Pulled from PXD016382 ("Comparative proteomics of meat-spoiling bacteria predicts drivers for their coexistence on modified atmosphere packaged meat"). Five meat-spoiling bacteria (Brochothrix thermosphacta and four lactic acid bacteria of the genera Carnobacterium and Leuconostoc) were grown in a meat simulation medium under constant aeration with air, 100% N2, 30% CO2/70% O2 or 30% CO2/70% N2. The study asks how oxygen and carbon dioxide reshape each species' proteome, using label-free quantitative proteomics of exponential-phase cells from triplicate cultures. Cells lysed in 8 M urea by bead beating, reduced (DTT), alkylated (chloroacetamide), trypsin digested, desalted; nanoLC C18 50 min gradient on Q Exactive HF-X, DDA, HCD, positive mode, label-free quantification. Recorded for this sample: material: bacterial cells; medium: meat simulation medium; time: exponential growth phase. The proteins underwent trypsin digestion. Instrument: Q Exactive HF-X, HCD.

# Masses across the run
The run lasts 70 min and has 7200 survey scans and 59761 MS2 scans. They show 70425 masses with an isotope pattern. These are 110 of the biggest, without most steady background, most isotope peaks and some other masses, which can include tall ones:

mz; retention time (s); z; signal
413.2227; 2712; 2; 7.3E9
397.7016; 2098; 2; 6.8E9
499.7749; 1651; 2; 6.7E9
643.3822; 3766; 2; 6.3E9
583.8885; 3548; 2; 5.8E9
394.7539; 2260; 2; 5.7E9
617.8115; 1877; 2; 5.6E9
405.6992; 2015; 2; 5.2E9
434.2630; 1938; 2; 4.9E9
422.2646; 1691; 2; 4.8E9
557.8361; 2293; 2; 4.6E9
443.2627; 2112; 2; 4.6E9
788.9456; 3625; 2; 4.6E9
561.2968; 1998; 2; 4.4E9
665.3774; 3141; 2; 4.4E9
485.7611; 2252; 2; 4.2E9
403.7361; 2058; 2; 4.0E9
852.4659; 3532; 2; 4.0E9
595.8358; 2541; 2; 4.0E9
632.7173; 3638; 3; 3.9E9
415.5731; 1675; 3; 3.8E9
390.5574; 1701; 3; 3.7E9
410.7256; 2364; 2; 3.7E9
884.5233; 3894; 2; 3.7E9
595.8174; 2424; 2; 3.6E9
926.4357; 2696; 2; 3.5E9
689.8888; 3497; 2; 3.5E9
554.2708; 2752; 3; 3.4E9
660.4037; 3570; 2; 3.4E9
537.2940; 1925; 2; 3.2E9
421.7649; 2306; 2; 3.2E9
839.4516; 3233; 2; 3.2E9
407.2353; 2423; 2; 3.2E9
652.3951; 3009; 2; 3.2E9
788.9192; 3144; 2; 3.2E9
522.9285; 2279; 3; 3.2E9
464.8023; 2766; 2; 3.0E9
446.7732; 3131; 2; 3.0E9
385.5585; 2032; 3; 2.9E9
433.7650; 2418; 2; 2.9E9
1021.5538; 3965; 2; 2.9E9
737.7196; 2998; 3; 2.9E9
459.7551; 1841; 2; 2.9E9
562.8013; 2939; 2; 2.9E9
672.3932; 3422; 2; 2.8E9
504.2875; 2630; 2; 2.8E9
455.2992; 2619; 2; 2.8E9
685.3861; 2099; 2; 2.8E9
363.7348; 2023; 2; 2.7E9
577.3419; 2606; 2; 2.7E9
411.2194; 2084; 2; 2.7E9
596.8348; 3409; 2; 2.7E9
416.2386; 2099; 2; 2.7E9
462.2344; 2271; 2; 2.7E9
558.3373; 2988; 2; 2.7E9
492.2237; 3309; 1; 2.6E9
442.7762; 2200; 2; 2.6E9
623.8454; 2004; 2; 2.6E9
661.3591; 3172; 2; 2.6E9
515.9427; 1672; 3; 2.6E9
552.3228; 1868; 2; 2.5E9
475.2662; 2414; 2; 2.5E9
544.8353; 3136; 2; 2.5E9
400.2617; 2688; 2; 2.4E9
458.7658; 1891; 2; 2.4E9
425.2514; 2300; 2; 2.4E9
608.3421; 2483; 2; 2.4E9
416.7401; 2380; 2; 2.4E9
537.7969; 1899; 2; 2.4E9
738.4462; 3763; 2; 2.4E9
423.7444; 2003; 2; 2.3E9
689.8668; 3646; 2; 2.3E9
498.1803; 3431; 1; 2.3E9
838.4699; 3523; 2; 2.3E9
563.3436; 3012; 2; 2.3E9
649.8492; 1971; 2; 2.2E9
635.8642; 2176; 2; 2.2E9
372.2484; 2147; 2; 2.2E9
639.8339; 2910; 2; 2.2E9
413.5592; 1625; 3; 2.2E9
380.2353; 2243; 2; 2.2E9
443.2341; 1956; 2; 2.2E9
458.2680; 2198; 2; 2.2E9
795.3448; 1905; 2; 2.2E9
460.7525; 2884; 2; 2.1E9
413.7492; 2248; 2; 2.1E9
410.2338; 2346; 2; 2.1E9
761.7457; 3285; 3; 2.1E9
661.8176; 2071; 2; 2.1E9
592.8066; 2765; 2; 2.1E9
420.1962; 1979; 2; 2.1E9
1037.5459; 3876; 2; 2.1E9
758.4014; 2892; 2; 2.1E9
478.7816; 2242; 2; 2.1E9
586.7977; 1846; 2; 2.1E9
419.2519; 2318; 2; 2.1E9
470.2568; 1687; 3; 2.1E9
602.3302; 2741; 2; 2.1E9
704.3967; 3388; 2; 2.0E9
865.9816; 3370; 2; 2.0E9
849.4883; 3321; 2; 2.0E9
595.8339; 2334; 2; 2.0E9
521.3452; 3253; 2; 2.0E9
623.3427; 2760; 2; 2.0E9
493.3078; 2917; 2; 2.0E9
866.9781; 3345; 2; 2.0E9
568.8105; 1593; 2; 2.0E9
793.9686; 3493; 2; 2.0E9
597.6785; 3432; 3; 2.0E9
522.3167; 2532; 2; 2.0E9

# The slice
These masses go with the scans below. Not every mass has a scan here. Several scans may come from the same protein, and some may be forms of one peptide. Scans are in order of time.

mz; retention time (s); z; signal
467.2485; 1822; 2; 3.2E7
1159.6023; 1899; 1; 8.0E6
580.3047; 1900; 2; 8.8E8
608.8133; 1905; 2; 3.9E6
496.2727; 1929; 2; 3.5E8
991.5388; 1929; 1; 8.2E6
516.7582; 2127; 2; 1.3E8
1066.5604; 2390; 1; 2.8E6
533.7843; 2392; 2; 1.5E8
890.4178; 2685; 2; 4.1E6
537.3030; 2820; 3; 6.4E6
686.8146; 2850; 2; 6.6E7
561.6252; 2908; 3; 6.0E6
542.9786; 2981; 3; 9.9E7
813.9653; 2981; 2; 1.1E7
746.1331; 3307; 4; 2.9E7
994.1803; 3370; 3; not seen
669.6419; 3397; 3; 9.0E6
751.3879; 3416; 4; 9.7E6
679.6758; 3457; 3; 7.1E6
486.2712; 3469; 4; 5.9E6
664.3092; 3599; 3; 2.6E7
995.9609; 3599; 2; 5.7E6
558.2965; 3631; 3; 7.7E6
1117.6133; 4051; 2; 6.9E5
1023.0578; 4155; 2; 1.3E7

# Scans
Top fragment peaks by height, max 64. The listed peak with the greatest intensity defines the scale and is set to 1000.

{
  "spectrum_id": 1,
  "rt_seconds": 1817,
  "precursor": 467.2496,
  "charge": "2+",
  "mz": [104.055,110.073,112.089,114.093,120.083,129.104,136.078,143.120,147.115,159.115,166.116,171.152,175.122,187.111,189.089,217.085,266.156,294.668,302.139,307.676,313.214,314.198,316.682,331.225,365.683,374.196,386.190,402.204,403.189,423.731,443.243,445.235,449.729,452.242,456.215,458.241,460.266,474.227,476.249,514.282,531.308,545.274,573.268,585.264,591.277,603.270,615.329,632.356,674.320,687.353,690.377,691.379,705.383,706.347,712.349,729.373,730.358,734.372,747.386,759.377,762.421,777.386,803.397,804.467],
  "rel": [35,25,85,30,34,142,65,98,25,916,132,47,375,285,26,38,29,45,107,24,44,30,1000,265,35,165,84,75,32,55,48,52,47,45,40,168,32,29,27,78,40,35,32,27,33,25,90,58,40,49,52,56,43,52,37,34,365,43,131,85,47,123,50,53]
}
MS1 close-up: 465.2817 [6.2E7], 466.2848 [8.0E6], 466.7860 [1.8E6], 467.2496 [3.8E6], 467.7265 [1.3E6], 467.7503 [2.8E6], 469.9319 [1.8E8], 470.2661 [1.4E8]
Assignment: SVDTAERR
Match confidence: secure
Close rivals: none found
Fragment assignments: {"y5++": 316.682, "a2": 159.115, "y1": 175.122, "y6-NH3": 730.358, "b2": 187.111, "y2": 331.225, "parent-H2O++": 458.241, "y6++": 374.196, "y6": 747.386, "b3": 302.139, "y5-NH3": 615.329, "imm. R-NH3": 112.089, "b7": 759.377, "y4-NH3": 514.282, "y5": 632.356, "y7++": 423.731, "y3-NH3": 443.243, "y2-H2O": 313.214, "y4": 531.308, "b5-H2O": 456.215, "internal-DT": 217.085, "y6-NH3++": 365.683, "y6-H2O": 729.373, "b4": 403.189, "y3": 460.266, "y2-NH3": 314.198, "y4++": 266.156, "b5": 474.227, "b6-H2O": 585.264, "internal-DT-CO": 189.089, "b6": 603.270, "y5-H2O++": 307.676}

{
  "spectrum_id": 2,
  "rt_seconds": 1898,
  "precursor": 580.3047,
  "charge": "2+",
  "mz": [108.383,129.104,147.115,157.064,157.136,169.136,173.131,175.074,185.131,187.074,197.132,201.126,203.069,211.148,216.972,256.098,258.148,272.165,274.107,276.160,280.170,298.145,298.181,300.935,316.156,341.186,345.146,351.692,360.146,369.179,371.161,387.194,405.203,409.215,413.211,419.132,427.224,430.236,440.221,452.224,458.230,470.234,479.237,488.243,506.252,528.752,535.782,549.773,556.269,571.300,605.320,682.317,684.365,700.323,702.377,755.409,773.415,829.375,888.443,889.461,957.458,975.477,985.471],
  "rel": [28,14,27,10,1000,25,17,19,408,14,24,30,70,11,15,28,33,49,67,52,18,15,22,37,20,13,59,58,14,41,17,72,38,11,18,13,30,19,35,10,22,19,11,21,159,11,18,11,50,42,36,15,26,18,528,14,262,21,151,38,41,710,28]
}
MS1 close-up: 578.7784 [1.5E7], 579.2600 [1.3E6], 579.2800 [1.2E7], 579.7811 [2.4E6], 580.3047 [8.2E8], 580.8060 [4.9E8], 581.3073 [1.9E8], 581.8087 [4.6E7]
Assignment: ALSDAPVTEEK
Match confidence: secure
Close rivals: none found
Fragment assignments: {"a2": 157.136, "y9": 975.477, "y6": 702.377, "b2": 185.131, "y7": 773.415, "y4": 506.252, "y8": 888.443, "b4": 387.194, "internal-SD": 203.069, "internal-SDA": 274.107, "y6++": 351.692, "y2": 276.160, "internal-PVTEE": 556.269, "b3": 272.165, "parent-H2O++": 571.300, "b4-H2O": 369.179, "y9-H2O": 957.458, "y3": 405.203, "y5": 605.320, "b5-H2O": 440.221, "y2-H2O": 258.148, "internal-PVTE": 427.224, "internal-LS": 201.126, "internal-SDA-H2O": 256.098, "y1": 147.115, "y6-H2O": 684.365, "internal-PV-CO": 169.136, "internal-PV": 197.132, "internal-PVT": 298.181, "b5": 458.230, "y9++": 488.243, "internal-LSD": 316.156, "a5": 430.236, "internal-SD-CO": 175.074, "internal-PVT-H2O": 280.170, "y10-H2O++": 535.782, "internal-LS-CO": 173.131, "internal-SDAP": 371.161, "internal-LSD-H2O": 298.145, "internal-DA": 187.074, "y1-H2O": 129.104, "b8": 755.409, "internal-TEE": 360.146, "y9-H2O++": 479.237}

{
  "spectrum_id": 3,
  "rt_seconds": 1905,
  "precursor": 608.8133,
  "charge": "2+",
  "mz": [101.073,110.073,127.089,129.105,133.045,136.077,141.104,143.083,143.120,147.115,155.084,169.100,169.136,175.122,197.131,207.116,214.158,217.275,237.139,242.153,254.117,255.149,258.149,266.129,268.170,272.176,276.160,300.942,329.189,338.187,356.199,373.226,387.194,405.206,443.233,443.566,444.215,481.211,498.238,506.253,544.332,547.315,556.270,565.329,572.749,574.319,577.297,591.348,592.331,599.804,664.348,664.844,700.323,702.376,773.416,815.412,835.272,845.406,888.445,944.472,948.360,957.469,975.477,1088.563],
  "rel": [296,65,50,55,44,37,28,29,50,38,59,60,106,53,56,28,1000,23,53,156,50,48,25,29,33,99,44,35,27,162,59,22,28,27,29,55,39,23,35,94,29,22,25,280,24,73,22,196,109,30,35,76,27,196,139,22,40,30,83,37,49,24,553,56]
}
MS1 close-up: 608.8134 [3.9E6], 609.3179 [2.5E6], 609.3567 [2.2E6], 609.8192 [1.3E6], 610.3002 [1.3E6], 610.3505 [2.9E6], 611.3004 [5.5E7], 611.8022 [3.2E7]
Relative to scan 2, the neutral mass is about 57.02 Da heavier. Shared peaks include that scan's y1, y2, y3, y4, y6, y7, y8 and y9. Moved by the same mass: that scan's b2 to 242.153, b3 to 329.189, b4 to 444.215.
Assignment: (cam)-ALSDAPVTEEK
Match confidence: favoured
Close rivals: none found
Fragment assignments: {"a2": 214.158, "y9": 975.477, "a1": 101.073, "y6": 702.376, "b2": 242.153, "y7": 773.416, "internal-PV-CO": 169.136, "y4": 506.253, "y8": 888.445, "internal-AP": 169.100, "y10": 1088.563, "internal-PV": 197.131, "y1-H2O": 129.105, "y2": 276.160, "b4": 444.215, "y1": 147.115, "internal-APV": 268.170, "parent-H2O++": 599.804, "y3-H2O": 387.194, "internal-AP-CO": 141.104, "b3": 329.189, "y3": 405.206, "internal-PVTEE": 556.270, "y2-H2O": 258.149, "y9-H2O": 957.469}

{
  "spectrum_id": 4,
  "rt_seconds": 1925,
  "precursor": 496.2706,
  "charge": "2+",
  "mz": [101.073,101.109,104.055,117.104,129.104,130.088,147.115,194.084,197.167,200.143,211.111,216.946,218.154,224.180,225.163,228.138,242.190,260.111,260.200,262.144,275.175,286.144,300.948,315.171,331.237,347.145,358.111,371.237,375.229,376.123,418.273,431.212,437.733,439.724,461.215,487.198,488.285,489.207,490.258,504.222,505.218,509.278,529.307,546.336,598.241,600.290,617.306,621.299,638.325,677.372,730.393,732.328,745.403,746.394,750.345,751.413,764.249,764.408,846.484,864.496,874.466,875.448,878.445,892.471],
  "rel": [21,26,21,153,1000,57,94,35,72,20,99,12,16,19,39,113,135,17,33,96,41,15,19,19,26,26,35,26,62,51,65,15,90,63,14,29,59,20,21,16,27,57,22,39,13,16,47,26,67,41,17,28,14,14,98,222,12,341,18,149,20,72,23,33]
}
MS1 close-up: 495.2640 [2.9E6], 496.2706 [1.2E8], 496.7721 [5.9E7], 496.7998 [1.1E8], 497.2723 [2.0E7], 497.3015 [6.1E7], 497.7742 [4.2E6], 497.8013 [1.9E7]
Assignment: LKEMDLKD
Match confidence: probable
Close rivals: none found
Fragment assignments: {"b2": 242.190, "y6": 750.345, "y2": 262.144, "y7++": 439.724, "y3": 375.229, "b5": 617.306, "b2-NH3": 225.163, "y6-H2O": 732.328, "y5": 621.299, "b3": 371.237, "imm. K": 101.109, "y7": 878.445, "imm. M": 104.055, "y4": 490.258, "b2-H2O": 224.180, "b6": 730.393, "y7-NH3++": 431.212}
Probably mixed in: VQSMQSALK (2+), giving y1 147.115, b2 228.138, y2 260.200, b3 315.171, y3 331.237, y4 418.273, y5 546.336, y6 677.372, y7 764.408, y8 892.471

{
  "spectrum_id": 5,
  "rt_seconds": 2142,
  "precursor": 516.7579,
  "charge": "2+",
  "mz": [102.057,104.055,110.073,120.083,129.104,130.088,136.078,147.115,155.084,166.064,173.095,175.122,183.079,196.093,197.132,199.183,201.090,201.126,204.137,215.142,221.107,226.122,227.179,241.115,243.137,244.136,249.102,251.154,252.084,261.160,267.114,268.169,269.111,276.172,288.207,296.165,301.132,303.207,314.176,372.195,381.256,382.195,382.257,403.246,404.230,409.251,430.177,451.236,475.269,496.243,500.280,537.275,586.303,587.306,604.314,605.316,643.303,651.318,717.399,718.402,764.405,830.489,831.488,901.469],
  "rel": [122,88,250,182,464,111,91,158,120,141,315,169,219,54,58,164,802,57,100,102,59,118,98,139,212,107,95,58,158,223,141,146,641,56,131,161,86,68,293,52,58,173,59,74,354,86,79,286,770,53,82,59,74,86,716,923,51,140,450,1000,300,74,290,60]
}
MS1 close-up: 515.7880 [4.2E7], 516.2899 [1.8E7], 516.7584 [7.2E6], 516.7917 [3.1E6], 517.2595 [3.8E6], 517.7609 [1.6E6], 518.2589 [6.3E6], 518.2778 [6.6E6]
Assignment: MHLNFENK
Match confidence: secure
Close rivals: none found
Fragment assignments: {"b2": 269.111, "y1-H2O": 129.104, "y6": 764.405, "y7++": 451.236, "imm. H": 110.073, "y2": 261.160, "imm. F": 120.083, "b3": 382.195, "y1": 147.115, "y5": 651.318, "a2": 241.115, "imm. E": 102.057, "y1-NH3": 130.088, "y2-NH3": 244.136, "imm. M": 104.055, "y7": 901.469, "y4": 537.275, "b4": 496.243, "y3-H2O": 372.195}
Probably mixed in: EAILEAGATR (2+), giving y1 175.122, b2 201.090, y2 276.172, b3 314.176, y4 404.230, y5 475.269, y6 604.314, y7 717.399, y8 830.489

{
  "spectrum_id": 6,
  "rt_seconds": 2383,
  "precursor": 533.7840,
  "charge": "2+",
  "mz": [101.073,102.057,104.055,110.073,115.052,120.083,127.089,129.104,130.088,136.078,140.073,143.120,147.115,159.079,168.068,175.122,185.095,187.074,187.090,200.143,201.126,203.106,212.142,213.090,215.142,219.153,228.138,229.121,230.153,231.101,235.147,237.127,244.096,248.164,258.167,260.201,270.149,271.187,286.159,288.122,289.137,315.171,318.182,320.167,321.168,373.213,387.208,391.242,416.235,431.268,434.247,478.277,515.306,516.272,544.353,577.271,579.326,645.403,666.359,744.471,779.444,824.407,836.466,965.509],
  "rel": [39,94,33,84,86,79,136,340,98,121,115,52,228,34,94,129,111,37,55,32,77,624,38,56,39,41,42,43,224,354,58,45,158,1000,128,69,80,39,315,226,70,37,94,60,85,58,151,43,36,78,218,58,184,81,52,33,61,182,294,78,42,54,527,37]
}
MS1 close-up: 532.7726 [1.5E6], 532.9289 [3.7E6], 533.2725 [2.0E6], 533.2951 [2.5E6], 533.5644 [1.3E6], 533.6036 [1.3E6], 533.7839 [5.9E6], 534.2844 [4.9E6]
Assignment: TEGISTSMIK
Match confidence: secure
Close rivals: none found
Fragment assignments: {"a2": 203.106, "y8": 836.466, "b2": 231.101, "y1-H2O": 129.104, "y6": 666.359, "y1": 147.115, "b3": 288.122, "y1-NH3": 130.088, "imm. E": 102.057, "y2": 260.201, "y5": 579.326, "y4": 478.277, "b2-H2O": 213.090, "y3": 391.242, "y7": 779.444, "y9": 965.509, "imm. M": 104.055}

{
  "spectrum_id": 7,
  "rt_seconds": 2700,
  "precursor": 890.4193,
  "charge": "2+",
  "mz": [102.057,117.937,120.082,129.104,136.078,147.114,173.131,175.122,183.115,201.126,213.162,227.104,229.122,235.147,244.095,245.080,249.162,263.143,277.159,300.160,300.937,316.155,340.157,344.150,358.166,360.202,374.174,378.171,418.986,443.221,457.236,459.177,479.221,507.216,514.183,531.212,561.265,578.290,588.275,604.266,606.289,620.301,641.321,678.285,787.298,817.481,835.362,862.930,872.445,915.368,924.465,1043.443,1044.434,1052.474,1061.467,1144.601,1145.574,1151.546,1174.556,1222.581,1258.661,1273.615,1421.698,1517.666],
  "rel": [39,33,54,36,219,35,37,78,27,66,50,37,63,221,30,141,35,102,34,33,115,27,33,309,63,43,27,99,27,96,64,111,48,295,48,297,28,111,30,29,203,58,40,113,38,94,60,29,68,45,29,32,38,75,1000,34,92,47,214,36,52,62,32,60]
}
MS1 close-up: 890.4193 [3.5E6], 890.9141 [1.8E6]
Assignment: YVDEVIPENDW(ox)EQK
Match confidence: uncertain
Close rivals: none found
Fragment assignments: {"y8": 1061.467, "internal-VDE": 344.150, "b4": 507.216, "a2": 235.147, "imm. Y": 136.078, "y9": 1174.556, "b5": 606.289, "internal-DE": 245.080, "a5": 578.290, "b2": 263.143, "b3": 378.171, "internal-VDEV": 443.221, "internal-EV-CO": 201.126, "internal-DEVI": 457.236, "internal-EV": 229.122, "y10": 1273.615, "y12": 1517.666, "y6": 835.362, "internal-VI": 213.162, "a4": 479.221, "imm. E": 102.057, "y8-NH3": 1044.434, "internal-PENDW(ox)E": 787.298, "internal-PE": 227.104, "y1-H2O": 129.104, "y1": 147.114, "y8-H2O": 1043.443, "b5-H2O": 588.275, "internal-EN": 244.095}

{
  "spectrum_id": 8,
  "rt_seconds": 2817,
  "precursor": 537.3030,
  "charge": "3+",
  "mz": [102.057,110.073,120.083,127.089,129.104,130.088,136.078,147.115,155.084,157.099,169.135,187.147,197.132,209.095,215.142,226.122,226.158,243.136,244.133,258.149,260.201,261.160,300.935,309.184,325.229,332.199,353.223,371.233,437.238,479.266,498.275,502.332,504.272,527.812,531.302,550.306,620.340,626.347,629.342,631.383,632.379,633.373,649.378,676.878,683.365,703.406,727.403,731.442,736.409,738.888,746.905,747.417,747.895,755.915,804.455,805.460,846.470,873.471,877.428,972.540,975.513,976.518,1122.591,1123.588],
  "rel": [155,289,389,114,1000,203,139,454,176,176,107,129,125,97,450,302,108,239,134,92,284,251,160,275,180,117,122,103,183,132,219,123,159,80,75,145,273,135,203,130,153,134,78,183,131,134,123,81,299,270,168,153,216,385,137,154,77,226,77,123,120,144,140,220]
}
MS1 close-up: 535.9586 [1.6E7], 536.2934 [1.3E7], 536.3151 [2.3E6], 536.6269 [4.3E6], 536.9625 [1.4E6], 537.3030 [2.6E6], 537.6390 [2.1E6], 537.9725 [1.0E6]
Assignment: VGTLN(-nh3)GIVHSVAFANK
Match confidence: favoured
Close rivals: none found
Fragment assignments: {"a2": 129.104, "y1": 147.115, "internal-TL": 215.142, "imm. F": 120.083, "y15++": 755.915, "y7": 736.409, "imm. H": 110.073, "y12++": 620.340, "y2": 261.160, "y8": 873.471, "y1-NH3": 130.088, "y8++": 437.238, "y13++": 676.878, "b2": 157.099, "y15-H2O++": 746.905, "y5": 550.306, "y2-NH3": 244.133, "y4": 479.266, "internal-TL-CO": 187.147, "internal-TL-H2O": 197.132, "y14++": 727.403, "y9": 972.540, "b4-H2O": 353.223, "y3": 332.199, "b4": 371.233, "b3": 258.149, "y6": 649.378, "parent-H2O+++": 531.302}

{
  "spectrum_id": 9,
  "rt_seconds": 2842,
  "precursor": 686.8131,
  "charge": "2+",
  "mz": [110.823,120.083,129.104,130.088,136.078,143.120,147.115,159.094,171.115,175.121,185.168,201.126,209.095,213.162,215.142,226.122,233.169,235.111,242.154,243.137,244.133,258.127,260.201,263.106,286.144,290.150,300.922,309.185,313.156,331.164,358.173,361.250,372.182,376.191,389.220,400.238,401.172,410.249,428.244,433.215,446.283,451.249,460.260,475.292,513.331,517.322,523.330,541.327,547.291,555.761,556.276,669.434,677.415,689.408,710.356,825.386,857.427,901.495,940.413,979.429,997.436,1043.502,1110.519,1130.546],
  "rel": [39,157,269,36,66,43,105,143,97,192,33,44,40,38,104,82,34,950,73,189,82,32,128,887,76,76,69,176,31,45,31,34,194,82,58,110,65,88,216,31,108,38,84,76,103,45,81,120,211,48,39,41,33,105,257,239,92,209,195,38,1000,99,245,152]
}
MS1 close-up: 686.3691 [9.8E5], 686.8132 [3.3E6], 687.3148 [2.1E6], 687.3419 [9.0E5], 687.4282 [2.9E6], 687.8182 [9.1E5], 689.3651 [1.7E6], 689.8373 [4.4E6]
Assignment: DFLGDDYSAVDR
Match confidence: secure
Close rivals: none found
Fragment assignments: {"y9": 997.436, "a2": 235.111, "b2": 263.106, "y6": 710.356, "y10": 1110.519, "y7": 825.386, "y5": 547.291, "y8": 940.413, "y1": 175.121, "imm. F": 120.083, "internal-LG": 171.115, "y4": 460.260, "b3": 376.191, "y2": 290.150, "internal-LGD": 286.144, "imm. Y": 136.078, "internal-LGDD": 401.172, "y3": 389.220, "y10++": 555.761, "internal-LG-CO": 143.120, "y9-H2O": 979.429, "b4": 433.215}

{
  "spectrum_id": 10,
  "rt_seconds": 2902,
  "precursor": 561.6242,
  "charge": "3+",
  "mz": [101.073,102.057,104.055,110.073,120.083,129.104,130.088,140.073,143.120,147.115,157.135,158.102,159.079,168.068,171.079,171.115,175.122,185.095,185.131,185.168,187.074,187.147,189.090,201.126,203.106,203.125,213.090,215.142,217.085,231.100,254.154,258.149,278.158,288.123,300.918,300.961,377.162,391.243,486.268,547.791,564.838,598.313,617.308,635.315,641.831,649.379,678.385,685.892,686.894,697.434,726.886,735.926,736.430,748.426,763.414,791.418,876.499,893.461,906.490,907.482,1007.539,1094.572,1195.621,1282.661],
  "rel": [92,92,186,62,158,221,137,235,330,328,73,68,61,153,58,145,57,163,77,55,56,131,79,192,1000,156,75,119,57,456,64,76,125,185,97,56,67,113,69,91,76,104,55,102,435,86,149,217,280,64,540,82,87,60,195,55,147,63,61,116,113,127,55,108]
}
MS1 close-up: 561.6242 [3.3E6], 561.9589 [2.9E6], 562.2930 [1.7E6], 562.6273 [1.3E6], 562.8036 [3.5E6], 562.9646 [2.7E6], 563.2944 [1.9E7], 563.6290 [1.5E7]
Against scan 6, the neutral mass is about 616.30 Da heavier. The peaks in common include scan 6's b2, b3 and y1. Moved by the same mass: scan 6's y2 to 876.499 (y7 here), y3 to 1007.539 (y8 here), y4 to 1094.572 (y9 here), y5 to 1195.621 (y10 here), y6 to 1282.661 (y11 here).
Assignment: TEGISTSMIKEDLMK
Match confidence: secure
Close rivals: none found
Fragment assignments: {"a2": 203.106, "y13++": 726.886, "b2": 231.100, "y11++": 641.831, "internal-GI-CO": 143.120, "y1": 147.115, "y1-H2O": 129.104, "y6": 763.414, "internal-IS": 201.126, "imm. M": 104.055, "b3": 288.123, "y7": 876.499, "internal-GI": 171.115, "y1-NH3": 130.088, "y9": 1094.572, "y2": 278.158, "y8": 1007.539, "y3": 391.243, "y11": 1282.661, "y10++": 598.313, "y5": 635.315, "imm. E": 102.057, "y9++": 547.791, "internal-ST": 189.090, "internal-KE": 258.149, "b2-H2O": 213.090, "internal-EG-CO": 159.079, "internal-ST-H2O": 171.079, "internal-EG": 187.074, "y10": 1195.621, "y5-H2O": 617.308}

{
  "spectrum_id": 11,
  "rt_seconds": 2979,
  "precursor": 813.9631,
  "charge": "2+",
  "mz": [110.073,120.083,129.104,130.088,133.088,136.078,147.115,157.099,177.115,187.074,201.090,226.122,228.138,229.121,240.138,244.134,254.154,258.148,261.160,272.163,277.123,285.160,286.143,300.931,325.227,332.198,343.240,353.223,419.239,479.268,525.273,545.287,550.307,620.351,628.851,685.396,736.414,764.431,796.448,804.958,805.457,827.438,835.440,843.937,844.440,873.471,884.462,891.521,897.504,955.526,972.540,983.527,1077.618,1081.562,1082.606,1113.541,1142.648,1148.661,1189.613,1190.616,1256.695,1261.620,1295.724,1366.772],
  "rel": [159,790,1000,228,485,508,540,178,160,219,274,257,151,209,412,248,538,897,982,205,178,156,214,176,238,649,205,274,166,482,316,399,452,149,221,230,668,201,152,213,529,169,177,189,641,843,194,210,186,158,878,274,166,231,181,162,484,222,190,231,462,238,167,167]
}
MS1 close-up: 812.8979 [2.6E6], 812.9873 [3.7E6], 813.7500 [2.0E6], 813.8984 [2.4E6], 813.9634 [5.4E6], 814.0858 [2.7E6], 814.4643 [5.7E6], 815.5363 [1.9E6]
Assignment: VGTLNGIVHSVAFANK
Match confidence: secure
Close rivals: none found
Fragment assignments: {"a2": 129.104, "y2": 261.160, "b3": 258.148, "y9": 972.540, "y8": 873.471, "imm. F": 120.083, "y7": 736.414, "y3": 332.198, "y1": 147.115, "internal-GTL-H2O": 254.154, "parent-NH3++": 805.457, "y11": 1142.648, "y4": 479.268, "y12": 1256.695, "y5": 550.307, "b3-H2O": 240.138, "b6-NH3": 525.273, "b4-H2O": 353.223, "y2-NH3": 244.134, "y13++": 685.396, "y1-NH3": 130.088, "b12": 1148.661, "y12++": 628.851, "parent-H2O++": 804.958, "b9": 891.521, "internal-GTL": 272.163, "y15++": 764.431, "b2": 157.099, "b14": 1366.772, "b13": 1295.724, "b11": 1077.618, "imm. H": 110.073, "internal-LNG": 285.160, "internal-LN": 228.138}

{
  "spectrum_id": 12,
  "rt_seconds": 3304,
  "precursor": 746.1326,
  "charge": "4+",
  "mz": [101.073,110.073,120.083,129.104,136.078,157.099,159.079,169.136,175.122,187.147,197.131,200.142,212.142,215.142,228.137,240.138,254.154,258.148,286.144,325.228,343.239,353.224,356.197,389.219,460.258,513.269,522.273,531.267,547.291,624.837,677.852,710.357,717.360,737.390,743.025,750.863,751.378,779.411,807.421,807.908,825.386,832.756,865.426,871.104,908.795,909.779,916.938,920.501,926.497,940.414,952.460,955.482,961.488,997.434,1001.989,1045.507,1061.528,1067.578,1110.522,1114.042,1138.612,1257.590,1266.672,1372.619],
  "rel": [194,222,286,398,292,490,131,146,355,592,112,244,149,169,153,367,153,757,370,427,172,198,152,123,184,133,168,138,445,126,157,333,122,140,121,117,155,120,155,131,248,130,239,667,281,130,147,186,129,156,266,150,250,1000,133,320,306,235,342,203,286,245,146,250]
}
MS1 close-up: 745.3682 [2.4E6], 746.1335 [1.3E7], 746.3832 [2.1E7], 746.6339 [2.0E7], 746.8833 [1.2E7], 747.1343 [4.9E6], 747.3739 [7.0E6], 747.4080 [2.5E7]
Compared with scan 9, the neutral mass is about 1608.89 Da heavier. The peaks in common include scan 9's y3, y4, y5, y6, y7, y8, y9 and y10.
Assignment: VGTLN(deam)GIVHSVAFANKDFLGDDYSAVDR
Match confidence: probable
Close rivals: none found
Fragment assignments: {"y9": 997.434, "b3": 258.148, "y24+++": 871.104, "internal-TL-CO": 187.147, "b2": 157.099, "y5": 547.291, "a2": 129.104, "internal-LN(deam)G": 286.144, "b3-H2O": 240.138, "y1": 175.122, "y10": 1110.522, "y6": 710.357, "y19++": 1045.507, "imm. Y": 136.078, "imm. F": 120.083, "y25+++": 908.795, "y17++": 952.460, "y27+++": 961.488, "y12": 1372.619, "y7": 825.386, "y11": 1257.590, "imm. H": 110.073, "y20++": 1114.042, "b4-H2O": 353.224, "y4": 460.258, "internal-TL": 215.142, "y8": 940.414, "y16++": 916.938, "y18++": 1001.989, "internal-GT": 159.079, "y23+++": 832.756, "y3": 389.219, "y20+++": 743.025, "y13++": 750.863, "internal-TL-H2O": 197.131}

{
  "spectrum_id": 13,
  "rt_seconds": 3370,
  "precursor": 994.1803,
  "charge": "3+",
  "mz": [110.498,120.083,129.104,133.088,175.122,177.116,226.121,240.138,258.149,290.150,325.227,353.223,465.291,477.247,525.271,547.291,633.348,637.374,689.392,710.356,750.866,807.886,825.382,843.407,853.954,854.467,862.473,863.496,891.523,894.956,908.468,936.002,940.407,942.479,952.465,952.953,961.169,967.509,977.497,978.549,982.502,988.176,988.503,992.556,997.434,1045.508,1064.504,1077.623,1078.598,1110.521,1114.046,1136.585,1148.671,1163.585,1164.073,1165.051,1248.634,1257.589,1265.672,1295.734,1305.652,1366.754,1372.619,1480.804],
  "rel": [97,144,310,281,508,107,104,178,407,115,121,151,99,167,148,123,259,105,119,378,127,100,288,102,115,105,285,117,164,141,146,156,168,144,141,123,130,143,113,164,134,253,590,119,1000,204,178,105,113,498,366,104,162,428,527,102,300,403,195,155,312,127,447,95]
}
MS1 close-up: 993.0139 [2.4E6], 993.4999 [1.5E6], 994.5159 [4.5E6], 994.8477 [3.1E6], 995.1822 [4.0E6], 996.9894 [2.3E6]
Compared with scan 12, this peptide measures about 0.98 Da lighter. Recurring here: scan 12's y9, y10, y11, y12, y13++, y17++, y19++ and y20++. Moved by the same mass, divided by the ion's charge: scan 12's y25+++ to 908.468.
Assignment: VGTLNGIVHSVAFANKDFLGDDYSAVDR
Match confidence: secure
Close rivals: none found
Fragment assignments: {"y9": 997.434, "parent-NH3+++": 988.503, "y1": 175.122, "y10": 1110.521, "y12": 1372.619, "y21++": 1163.585, "b3": 258.149, "y11": 1257.589, "y6": 710.356, "y20++": 1114.046, "y24++": 1305.652, "a2": 129.104, "y23++": 1248.634, "y7": 825.382, "b17++": 862.473, "parent-H2O+++": 988.176, "y19++": 1045.508, "b3-H2O": 240.138, "y8": 940.407, "b10": 978.549, "b9": 891.523, "b12": 1148.671, "b18++": 936.002, "b13": 1295.734, "b4-H2O": 353.223, "b6-NH3": 525.271, "y25+++": 908.468, "imm. F": 120.083, "y17++": 952.465, "y13++": 750.866, "b14": 1366.754, "y5": 547.291, "b19++": 992.556, "b17-NH3++": 853.954, "y2": 290.150, "b11": 1077.623, "b7-H2O": 637.374, "y15++": 843.407, "y14++": 807.886, "b15": 1480.804}

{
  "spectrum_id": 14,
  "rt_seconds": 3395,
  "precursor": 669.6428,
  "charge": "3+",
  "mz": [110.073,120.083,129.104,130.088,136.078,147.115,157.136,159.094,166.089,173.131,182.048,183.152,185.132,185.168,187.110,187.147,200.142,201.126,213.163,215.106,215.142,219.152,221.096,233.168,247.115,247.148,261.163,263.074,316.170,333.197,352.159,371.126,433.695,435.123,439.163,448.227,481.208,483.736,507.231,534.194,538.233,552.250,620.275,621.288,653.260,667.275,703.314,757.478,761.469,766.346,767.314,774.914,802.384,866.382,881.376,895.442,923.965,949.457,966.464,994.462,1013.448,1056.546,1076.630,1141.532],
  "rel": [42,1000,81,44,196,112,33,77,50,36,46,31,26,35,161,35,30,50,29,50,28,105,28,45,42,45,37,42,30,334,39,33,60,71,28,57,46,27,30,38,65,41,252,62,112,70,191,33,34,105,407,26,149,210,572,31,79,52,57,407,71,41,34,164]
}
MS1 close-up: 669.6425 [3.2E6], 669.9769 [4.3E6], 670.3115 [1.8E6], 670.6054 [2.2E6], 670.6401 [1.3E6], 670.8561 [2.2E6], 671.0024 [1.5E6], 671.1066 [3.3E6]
Assignment: DVDAHDIDIFVM(ox)GDDWK
Match confidence: secure
Close rivals: none found
Fragment assignments: {"imm. F": 120.083, "b8": 881.376, "y6": 767.314, "b9": 994.462, "y2": 333.197, "y5": 620.275, "y7": 866.382, "y6-CH4SO": 703.314, "b10": 1141.532, "a2": 187.110, "y7-CH4SO": 802.384, "y1": 147.115, "b6": 653.260, "internal-FV-CO": 219.152, "b7": 766.346, "y1-H2O": 129.104, "imm. W": 159.094, "internal-M(ox)GDD": 435.123, "y8": 1013.448, "b5": 538.233, "y10++": 621.288, "y7++": 433.695, "y3": 448.227, "a9": 966.464, "y8-CH4SO": 949.457, "b2": 215.106, "internal-HDID": 481.208, "internal-IF-CO": 233.168, "internal-FV": 247.148, "y1-NH3": 130.088, "imm. H": 110.073, "internal-VM(ox)": 247.115, "internal-IF": 261.163, "y8++": 507.231, "y2-NH3": 316.170, "internal-DAHD": 439.163}

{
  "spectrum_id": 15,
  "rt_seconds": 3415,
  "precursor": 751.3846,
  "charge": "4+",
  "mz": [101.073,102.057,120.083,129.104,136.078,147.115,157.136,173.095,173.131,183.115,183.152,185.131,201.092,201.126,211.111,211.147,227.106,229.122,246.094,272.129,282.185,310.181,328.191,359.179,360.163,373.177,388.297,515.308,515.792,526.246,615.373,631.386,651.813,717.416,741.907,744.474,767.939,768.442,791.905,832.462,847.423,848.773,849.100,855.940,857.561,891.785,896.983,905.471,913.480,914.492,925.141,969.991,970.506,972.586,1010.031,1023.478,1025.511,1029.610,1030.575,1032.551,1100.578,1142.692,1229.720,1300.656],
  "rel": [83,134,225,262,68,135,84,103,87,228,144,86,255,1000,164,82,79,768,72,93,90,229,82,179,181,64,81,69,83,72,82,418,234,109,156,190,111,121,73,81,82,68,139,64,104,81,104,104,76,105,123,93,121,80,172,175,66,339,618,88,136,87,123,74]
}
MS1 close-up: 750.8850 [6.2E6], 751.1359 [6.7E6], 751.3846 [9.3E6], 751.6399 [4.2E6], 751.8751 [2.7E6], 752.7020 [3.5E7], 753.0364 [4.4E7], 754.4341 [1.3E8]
Assignment: EVVESYKM(ox)PEEETGFSLGDLLGADKLK with an M+2 precursor
Match confidence: secure
Close rivals: none found
Fragment assignments: {"a2": 201.126, "b2": 229.122, "y6": 631.386, "y10": 1029.610, "y1-H2O": 129.104, "b3-H2O": 310.181, "imm. F": 120.083, "y7": 744.474, "y19++": 1010.031, "b2-H2O": 211.111, "y23+++ iso1": 849.100, "y1": 147.115, "a1": 102.057, "y12": 1229.720, "y15++ iso1": 768.442, "y15++": 767.939, "y14++": 717.416, "y17++": 896.983, "y8": 857.561, "y11": 1142.692, "y12++": 615.373, "b3": 328.191, "y3": 388.297, "y24+++": 891.785, "y16++": 832.462, "y9": 972.586, "internal-PE": 227.106, "y10++": 515.308, "y23+++": 848.773, "imm. Y": 136.078, "internal-SLGD": 373.177}

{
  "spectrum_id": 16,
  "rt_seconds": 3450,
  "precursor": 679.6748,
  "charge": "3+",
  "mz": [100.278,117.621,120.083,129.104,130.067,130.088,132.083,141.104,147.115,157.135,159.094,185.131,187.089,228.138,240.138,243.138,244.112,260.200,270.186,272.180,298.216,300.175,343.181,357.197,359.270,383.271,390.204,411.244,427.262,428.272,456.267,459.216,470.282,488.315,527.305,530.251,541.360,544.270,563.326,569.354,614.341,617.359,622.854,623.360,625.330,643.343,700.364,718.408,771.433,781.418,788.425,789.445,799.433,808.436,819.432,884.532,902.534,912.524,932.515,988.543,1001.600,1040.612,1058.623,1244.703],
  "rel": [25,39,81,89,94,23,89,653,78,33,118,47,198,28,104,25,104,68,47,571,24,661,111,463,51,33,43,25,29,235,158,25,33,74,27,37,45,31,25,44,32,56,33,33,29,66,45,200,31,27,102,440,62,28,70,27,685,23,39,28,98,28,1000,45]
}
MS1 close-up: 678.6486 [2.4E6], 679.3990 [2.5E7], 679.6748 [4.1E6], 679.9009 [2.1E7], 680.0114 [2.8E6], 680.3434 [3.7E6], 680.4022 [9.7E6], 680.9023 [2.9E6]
Assignment: no confident match

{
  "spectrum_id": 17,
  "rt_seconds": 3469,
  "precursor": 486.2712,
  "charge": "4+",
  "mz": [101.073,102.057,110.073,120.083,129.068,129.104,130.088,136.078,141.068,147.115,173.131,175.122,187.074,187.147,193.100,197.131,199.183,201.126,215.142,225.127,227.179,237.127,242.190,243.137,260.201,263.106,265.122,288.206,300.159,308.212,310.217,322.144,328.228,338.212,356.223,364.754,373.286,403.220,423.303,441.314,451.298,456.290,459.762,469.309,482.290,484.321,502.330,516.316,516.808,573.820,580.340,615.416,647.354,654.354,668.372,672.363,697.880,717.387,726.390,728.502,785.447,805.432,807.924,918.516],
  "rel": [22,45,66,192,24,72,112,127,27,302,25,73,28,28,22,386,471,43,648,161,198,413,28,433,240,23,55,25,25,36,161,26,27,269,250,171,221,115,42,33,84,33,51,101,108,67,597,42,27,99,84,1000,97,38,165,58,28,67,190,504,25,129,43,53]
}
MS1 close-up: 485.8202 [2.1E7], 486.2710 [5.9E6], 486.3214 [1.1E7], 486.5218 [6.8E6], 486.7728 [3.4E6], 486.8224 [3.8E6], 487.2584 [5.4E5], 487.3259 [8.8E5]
Assignment: IITYGTFDLLHWGHIR
Match confidence: secure
Close rivals: none found
Fragment assignments: {"a2": 199.183, "b2": 227.179, "imm. F": 120.083, "y12++": 726.390, "y5": 668.372, "b3-H2O": 310.217, "y6": 805.432, "imm. Y": 136.078, "y6++": 403.220, "y4": 482.290, "y9++": 573.820, "y10++": 647.354, "y1": 175.122, "y12-H2O++": 717.387, "imm. H": 110.073, "y7": 918.516, "y7++": 459.762, "y13++": 807.924, "y11++": 697.880, "b3": 328.228, "internal-TYG": 322.144, "y2": 288.206}
Probably mixed in: ELILEIIK (2+), giving y1 147.115, b2 243.137, y2 260.201, b3 356.223, y3 373.286, b4 469.309, y4 502.330, y5 615.416, y6 728.502

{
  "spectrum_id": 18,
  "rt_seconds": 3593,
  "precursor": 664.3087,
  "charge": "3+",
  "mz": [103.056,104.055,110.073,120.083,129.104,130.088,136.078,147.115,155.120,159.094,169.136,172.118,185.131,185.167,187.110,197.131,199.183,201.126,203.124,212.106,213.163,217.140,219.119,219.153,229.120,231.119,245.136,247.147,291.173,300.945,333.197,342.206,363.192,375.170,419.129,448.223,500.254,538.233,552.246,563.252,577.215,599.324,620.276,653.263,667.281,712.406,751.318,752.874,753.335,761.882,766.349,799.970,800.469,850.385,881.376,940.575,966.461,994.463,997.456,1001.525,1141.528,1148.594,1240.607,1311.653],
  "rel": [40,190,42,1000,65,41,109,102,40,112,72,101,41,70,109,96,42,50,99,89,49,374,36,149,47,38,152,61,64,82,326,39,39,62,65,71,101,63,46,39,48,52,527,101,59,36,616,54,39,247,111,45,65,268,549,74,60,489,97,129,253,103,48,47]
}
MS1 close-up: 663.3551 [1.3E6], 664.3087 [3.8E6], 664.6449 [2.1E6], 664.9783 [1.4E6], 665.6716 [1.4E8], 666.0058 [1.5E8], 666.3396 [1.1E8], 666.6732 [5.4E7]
Compared with scan 14, this peptide measures about 16.00 Da lighter. Recurring here: that scan's b7, b8, b9, b10, y1, y2, y3 and y5. Shifted by that mass: that scan's y6 to 751.318, y7 to 850.385, y8 to 997.456.
Assignment: DVDAHDIDIFVMGDDWK
Match confidence: secure
Close rivals: none found
Fragment assignments: {"imm. F": 120.083, "y6": 751.318, "b8": 881.376, "y5": 620.276, "b9": 994.463, "y2": 333.197, "y7": 850.385, "b10": 1141.528, "imm. M": 104.055, "internal-FV-CO": 219.153, "imm. W": 159.094, "b7": 766.349, "a2": 187.110, "y1": 147.115, "b6": 653.263, "internal-VM-CO": 203.124, "y8": 997.456, "y3": 448.223, "internal-MGDD": 419.129, "y1-H2O": 129.104, "b5": 538.233, "internal-FV": 247.147, "a9": 966.461, "internal-DI-CO": 201.126, "b11": 1240.607, "internal-DI": 229.120, "imm. H": 110.073, "y1-NH3": 130.088, "internal-IDI": 342.206, "y4": 563.252, "internal-VM": 231.119}

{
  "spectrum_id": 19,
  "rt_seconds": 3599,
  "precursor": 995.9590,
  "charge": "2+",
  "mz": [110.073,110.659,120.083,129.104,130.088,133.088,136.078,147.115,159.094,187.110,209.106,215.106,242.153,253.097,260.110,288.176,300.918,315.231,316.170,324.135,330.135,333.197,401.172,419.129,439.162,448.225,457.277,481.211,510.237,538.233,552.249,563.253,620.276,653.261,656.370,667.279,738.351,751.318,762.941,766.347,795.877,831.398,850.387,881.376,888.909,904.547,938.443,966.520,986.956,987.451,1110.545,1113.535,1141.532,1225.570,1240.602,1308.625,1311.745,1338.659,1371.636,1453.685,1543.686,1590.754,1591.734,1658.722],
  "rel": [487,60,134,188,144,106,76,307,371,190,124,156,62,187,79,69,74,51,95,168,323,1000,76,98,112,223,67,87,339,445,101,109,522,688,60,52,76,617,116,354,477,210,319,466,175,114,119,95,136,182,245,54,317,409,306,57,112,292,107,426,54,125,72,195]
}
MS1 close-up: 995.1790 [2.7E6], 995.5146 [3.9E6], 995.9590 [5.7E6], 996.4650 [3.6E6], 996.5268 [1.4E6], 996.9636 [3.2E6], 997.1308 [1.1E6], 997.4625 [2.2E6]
The same neutral mass as scan 18, in a different charge state and at about the same time. Shared peaks include that scan's b11, y1, y2, y3, y4, y5, y6 and y7.
Assignment: DVDAHDIDIFVMGDDWK
Match confidence: secure
Close rivals: none found
Fragment assignments: {"y2": 333.197, "b6": 653.261, "y6": 751.318, "y5": 620.276, "imm. H": 110.073, "y13++": 795.877, "b8": 881.376, "b5": 538.233, "y12": 1453.685, "y10": 1225.570, "imm. W": 159.094, "b7": 766.347, "a5": 510.237, "b3": 330.135, "y7": 850.387, "b10": 1141.532, "y1": 147.115, "b11": 1240.602, "y11": 1338.659, "y9": 1110.545, "y3": 448.225, "y14++": 831.398, "b15": 1658.722, "a2": 187.110, "y1-H2O": 129.104, "internal-HD": 253.097, "parent-NH3++": 987.451, "y15++": 888.909, "internal-DAH": 324.135, "b2": 215.106, "y1-NH3": 130.088, "parent-H2O++": 986.956, "imm. F": 120.083, "y13": 1590.754, "internal-AH": 209.106, "y16++": 938.443, "internal-DAHD": 439.162, "y4": 563.253, "b12": 1371.636, "internal-MGDD": 419.129, "y2-NH3": 316.170, "internal-HDID": 481.211, "a7": 738.351, "b4": 401.172, "a10": 1113.535, "b14": 1543.686}

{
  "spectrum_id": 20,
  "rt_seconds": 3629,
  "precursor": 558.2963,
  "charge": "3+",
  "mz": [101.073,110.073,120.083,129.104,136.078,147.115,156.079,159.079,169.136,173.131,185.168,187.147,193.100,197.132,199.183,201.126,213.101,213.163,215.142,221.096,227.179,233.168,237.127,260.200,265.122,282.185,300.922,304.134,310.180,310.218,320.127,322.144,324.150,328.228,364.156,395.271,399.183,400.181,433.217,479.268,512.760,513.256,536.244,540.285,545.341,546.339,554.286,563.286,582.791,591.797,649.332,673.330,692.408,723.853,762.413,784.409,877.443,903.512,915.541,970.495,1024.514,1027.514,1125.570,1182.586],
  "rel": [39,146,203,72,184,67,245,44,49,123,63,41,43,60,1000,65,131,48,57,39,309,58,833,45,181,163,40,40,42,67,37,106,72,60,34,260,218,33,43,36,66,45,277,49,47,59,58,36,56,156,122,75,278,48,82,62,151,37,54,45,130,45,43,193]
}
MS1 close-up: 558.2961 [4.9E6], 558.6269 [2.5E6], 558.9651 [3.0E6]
Relative to scan 17, the neutral mass is about 269.19 Da lighter. Recurring here: scan 17's b2 and b3. Shifted by that mass, divided by the ion's charge: scan 17's y4 to 213.101 (y2 here), y5 to 399.183 (y3 here), y6 to 536.244 (y4 here), y7 to 649.332 (y5 here), y10++ to 512.760 (y8++ here).
Assignment: IITYGTFDLLHWGH
Match confidence: secure
Close rivals: none found
Fragment assignments: {"a2": 199.183, "internal-TY-CO": 237.127, "b2": 227.179, "y4": 536.244, "y1": 156.079, "y3": 399.183, "imm. F": 120.083, "y10": 1182.586, "imm. Y": 136.078, "internal-TY": 265.122, "y10++": 591.797, "y7": 877.443, "imm. H": 110.073, "y2": 213.101, "y8": 1024.514, "y5": 649.332, "internal-TYG": 322.144, "y6": 762.413, "y11++": 673.330, "internal-HW": 324.150, "b3-H2O": 310.218, "y8++": 512.760, "internal-IT-H2O": 197.132, "b3": 328.228, "y9-H2O++": 554.286, "internal-IT": 215.142, "y10-H2O++": 582.791, "y12++": 723.853, "internal-GT": 159.079, "y9": 1125.570, "internal-YG-CO": 193.100, "internal-IT-CO": 187.147, "internal-TYG-H2O": 304.134, "internal-YG": 221.096, "y9++": 563.286, "internal-DLLH": 479.268, "internal-TFD": 364.156}

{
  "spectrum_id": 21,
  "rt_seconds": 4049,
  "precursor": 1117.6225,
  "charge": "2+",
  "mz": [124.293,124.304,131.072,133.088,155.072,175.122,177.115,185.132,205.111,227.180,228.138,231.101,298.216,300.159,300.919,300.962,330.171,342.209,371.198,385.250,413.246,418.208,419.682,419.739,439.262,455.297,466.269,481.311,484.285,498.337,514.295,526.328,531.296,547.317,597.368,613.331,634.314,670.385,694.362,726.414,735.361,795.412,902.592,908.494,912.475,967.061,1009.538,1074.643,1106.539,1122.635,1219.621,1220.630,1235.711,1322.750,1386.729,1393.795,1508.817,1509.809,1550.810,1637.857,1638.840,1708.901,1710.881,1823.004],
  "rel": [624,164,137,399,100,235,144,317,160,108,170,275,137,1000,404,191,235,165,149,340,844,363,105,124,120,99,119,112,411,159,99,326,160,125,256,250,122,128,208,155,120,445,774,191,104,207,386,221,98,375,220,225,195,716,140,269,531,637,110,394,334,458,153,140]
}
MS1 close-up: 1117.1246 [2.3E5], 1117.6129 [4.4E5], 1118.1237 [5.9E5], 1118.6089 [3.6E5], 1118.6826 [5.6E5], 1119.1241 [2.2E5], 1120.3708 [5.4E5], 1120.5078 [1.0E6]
Assignment: LADLLAEN(deam)ASLLTLTYLGGER
Match confidence: secure
Close rivals: none found
Fragment assignments: {"b3": 300.159, "b4": 413.246, "y12": 1322.750, "y14 iso1": 1509.809, "y14": 1508.817, "y16": 1708.901, "y7": 795.412, "y15": 1637.857, "y9": 1009.538, "y10": 1122.635, "y4": 418.208, "a4": 385.250, "b5": 526.328, "b2": 185.132, "y13": 1393.795, "b6": 597.368, "y1": 175.122, "y6": 694.362, "y11": 1235.711, "y8": 908.494, "internal-LGG": 228.138, "internal-DLL": 342.209, "y5": 531.296, "a5": 498.337, "b7": 726.414, "internal-LLA": 298.216, "internal-LL": 227.180, "b9": 912.475}

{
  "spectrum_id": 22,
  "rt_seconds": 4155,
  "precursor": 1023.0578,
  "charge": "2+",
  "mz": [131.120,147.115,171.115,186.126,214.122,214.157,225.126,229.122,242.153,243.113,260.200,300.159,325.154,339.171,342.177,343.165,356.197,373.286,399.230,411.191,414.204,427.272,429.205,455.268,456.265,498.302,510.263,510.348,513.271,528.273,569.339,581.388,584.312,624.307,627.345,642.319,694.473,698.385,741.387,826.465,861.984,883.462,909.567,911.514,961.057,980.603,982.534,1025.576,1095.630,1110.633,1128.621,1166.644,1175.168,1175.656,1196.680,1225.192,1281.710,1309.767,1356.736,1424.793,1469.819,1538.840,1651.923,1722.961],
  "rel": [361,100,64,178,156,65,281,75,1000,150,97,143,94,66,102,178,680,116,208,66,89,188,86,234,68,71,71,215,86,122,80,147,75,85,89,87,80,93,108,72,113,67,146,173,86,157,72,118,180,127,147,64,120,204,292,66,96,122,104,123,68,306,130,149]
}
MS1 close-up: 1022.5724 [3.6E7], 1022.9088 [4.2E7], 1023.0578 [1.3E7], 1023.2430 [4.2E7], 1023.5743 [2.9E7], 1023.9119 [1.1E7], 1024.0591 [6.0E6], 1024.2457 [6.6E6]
Assignment: ASFAQALDISAYSFTAIIR
Match confidence: uncertain
Close rivals: none found
Fragment assignments: {"y10": 1128.621, "y12": 1356.736, "y13": 1469.819}

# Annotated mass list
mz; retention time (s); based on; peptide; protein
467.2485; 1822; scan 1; SVDTAERR; rpfA
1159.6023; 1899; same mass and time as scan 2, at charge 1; ALSDAPVTEEK; rpfA
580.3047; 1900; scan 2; ALSDAPVTEEK; rpfA
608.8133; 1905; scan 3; (cam)-ALSDAPVTEEK (uncertain); rpfA, if the peptide is right
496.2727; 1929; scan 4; LKEMDLKD; rpfA
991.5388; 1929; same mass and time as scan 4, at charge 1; LKEMDLKD; rpfA
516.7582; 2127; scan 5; MHLNFENK; fabI
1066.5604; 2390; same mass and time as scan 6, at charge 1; TEGISTSMIK; tagD
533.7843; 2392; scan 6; TEGISTSMIK; tagD
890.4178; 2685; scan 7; YVDEVIPENDW(ox)EQK (only a guess); tagD, if the peptide is right
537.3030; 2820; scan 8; VGTLN(-nh3)GIVHSVAFANK (uncertain); fabI, if the peptide is right
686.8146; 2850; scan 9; DFLGDDYSAVDR; fabI
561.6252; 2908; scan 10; TEGISTSMIKEDLMK; tagD
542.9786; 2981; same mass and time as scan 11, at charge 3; VGTLNGIVHSVAFANK; fabI
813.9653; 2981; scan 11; VGTLNGIVHSVAFANK; fabI
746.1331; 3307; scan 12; VGTLN(deam)GIVHSVAFANKDFLGDDYSAVDR; fabI
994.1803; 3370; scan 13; VGTLNGIVHSVAFANKDFLGDDYSAVDR; fabI
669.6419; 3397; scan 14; DVDAHDIDIFVM(ox)GDDWK; tagD
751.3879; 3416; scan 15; EVVESYKM(ox)PEEETGFSLGDLLGADKLK with an M+2 precursor; rpfA
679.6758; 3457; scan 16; unknown; -
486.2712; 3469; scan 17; IITYGTFDLLHWGHIR; tagD
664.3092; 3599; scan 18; DVDAHDIDIFVMGDDWK; tagD
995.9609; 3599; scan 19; DVDAHDIDIFVMGDDWK; tagD
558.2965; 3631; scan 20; IITYGTFDLLHWGH; tagD
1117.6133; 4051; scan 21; LADLLAEN(deam)ASLLTLTYLGGER; fabI
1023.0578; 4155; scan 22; ASFAQALDISAYSFTAIIR (uncertain); fabI, if the peptide is right

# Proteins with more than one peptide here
- Scans 1, 2, 4 and 15: 4 peptides of 30S ribosomal protein S1 (rpfA, A0A1D2LUN4). These scans cover residues 329-336, 343-353 and 361-393 of its 393 residues. Scan 3 may belong here too.
- Scans 5, 9, 11, 12, 13 and 21: 5 peptides of Enoyl-[acyl-carrier-protein] reductase [NADH] (fabI, A0A1D2KV25). These scans cover residues 1-8, 87-114 and 137-157 of its 262 residues. Scans 8 and 22 may belong here too.
- Scans 6, 10, 14, 17, 18, 19 and 20: 5 peptides of Glycerol-3-phosphate cytidylyltransferase (tagD, A0A1D2L505). These scans cover residues 4-19, 80-96 and 114-128 of its 128 residues. Scan 7 may belong here too.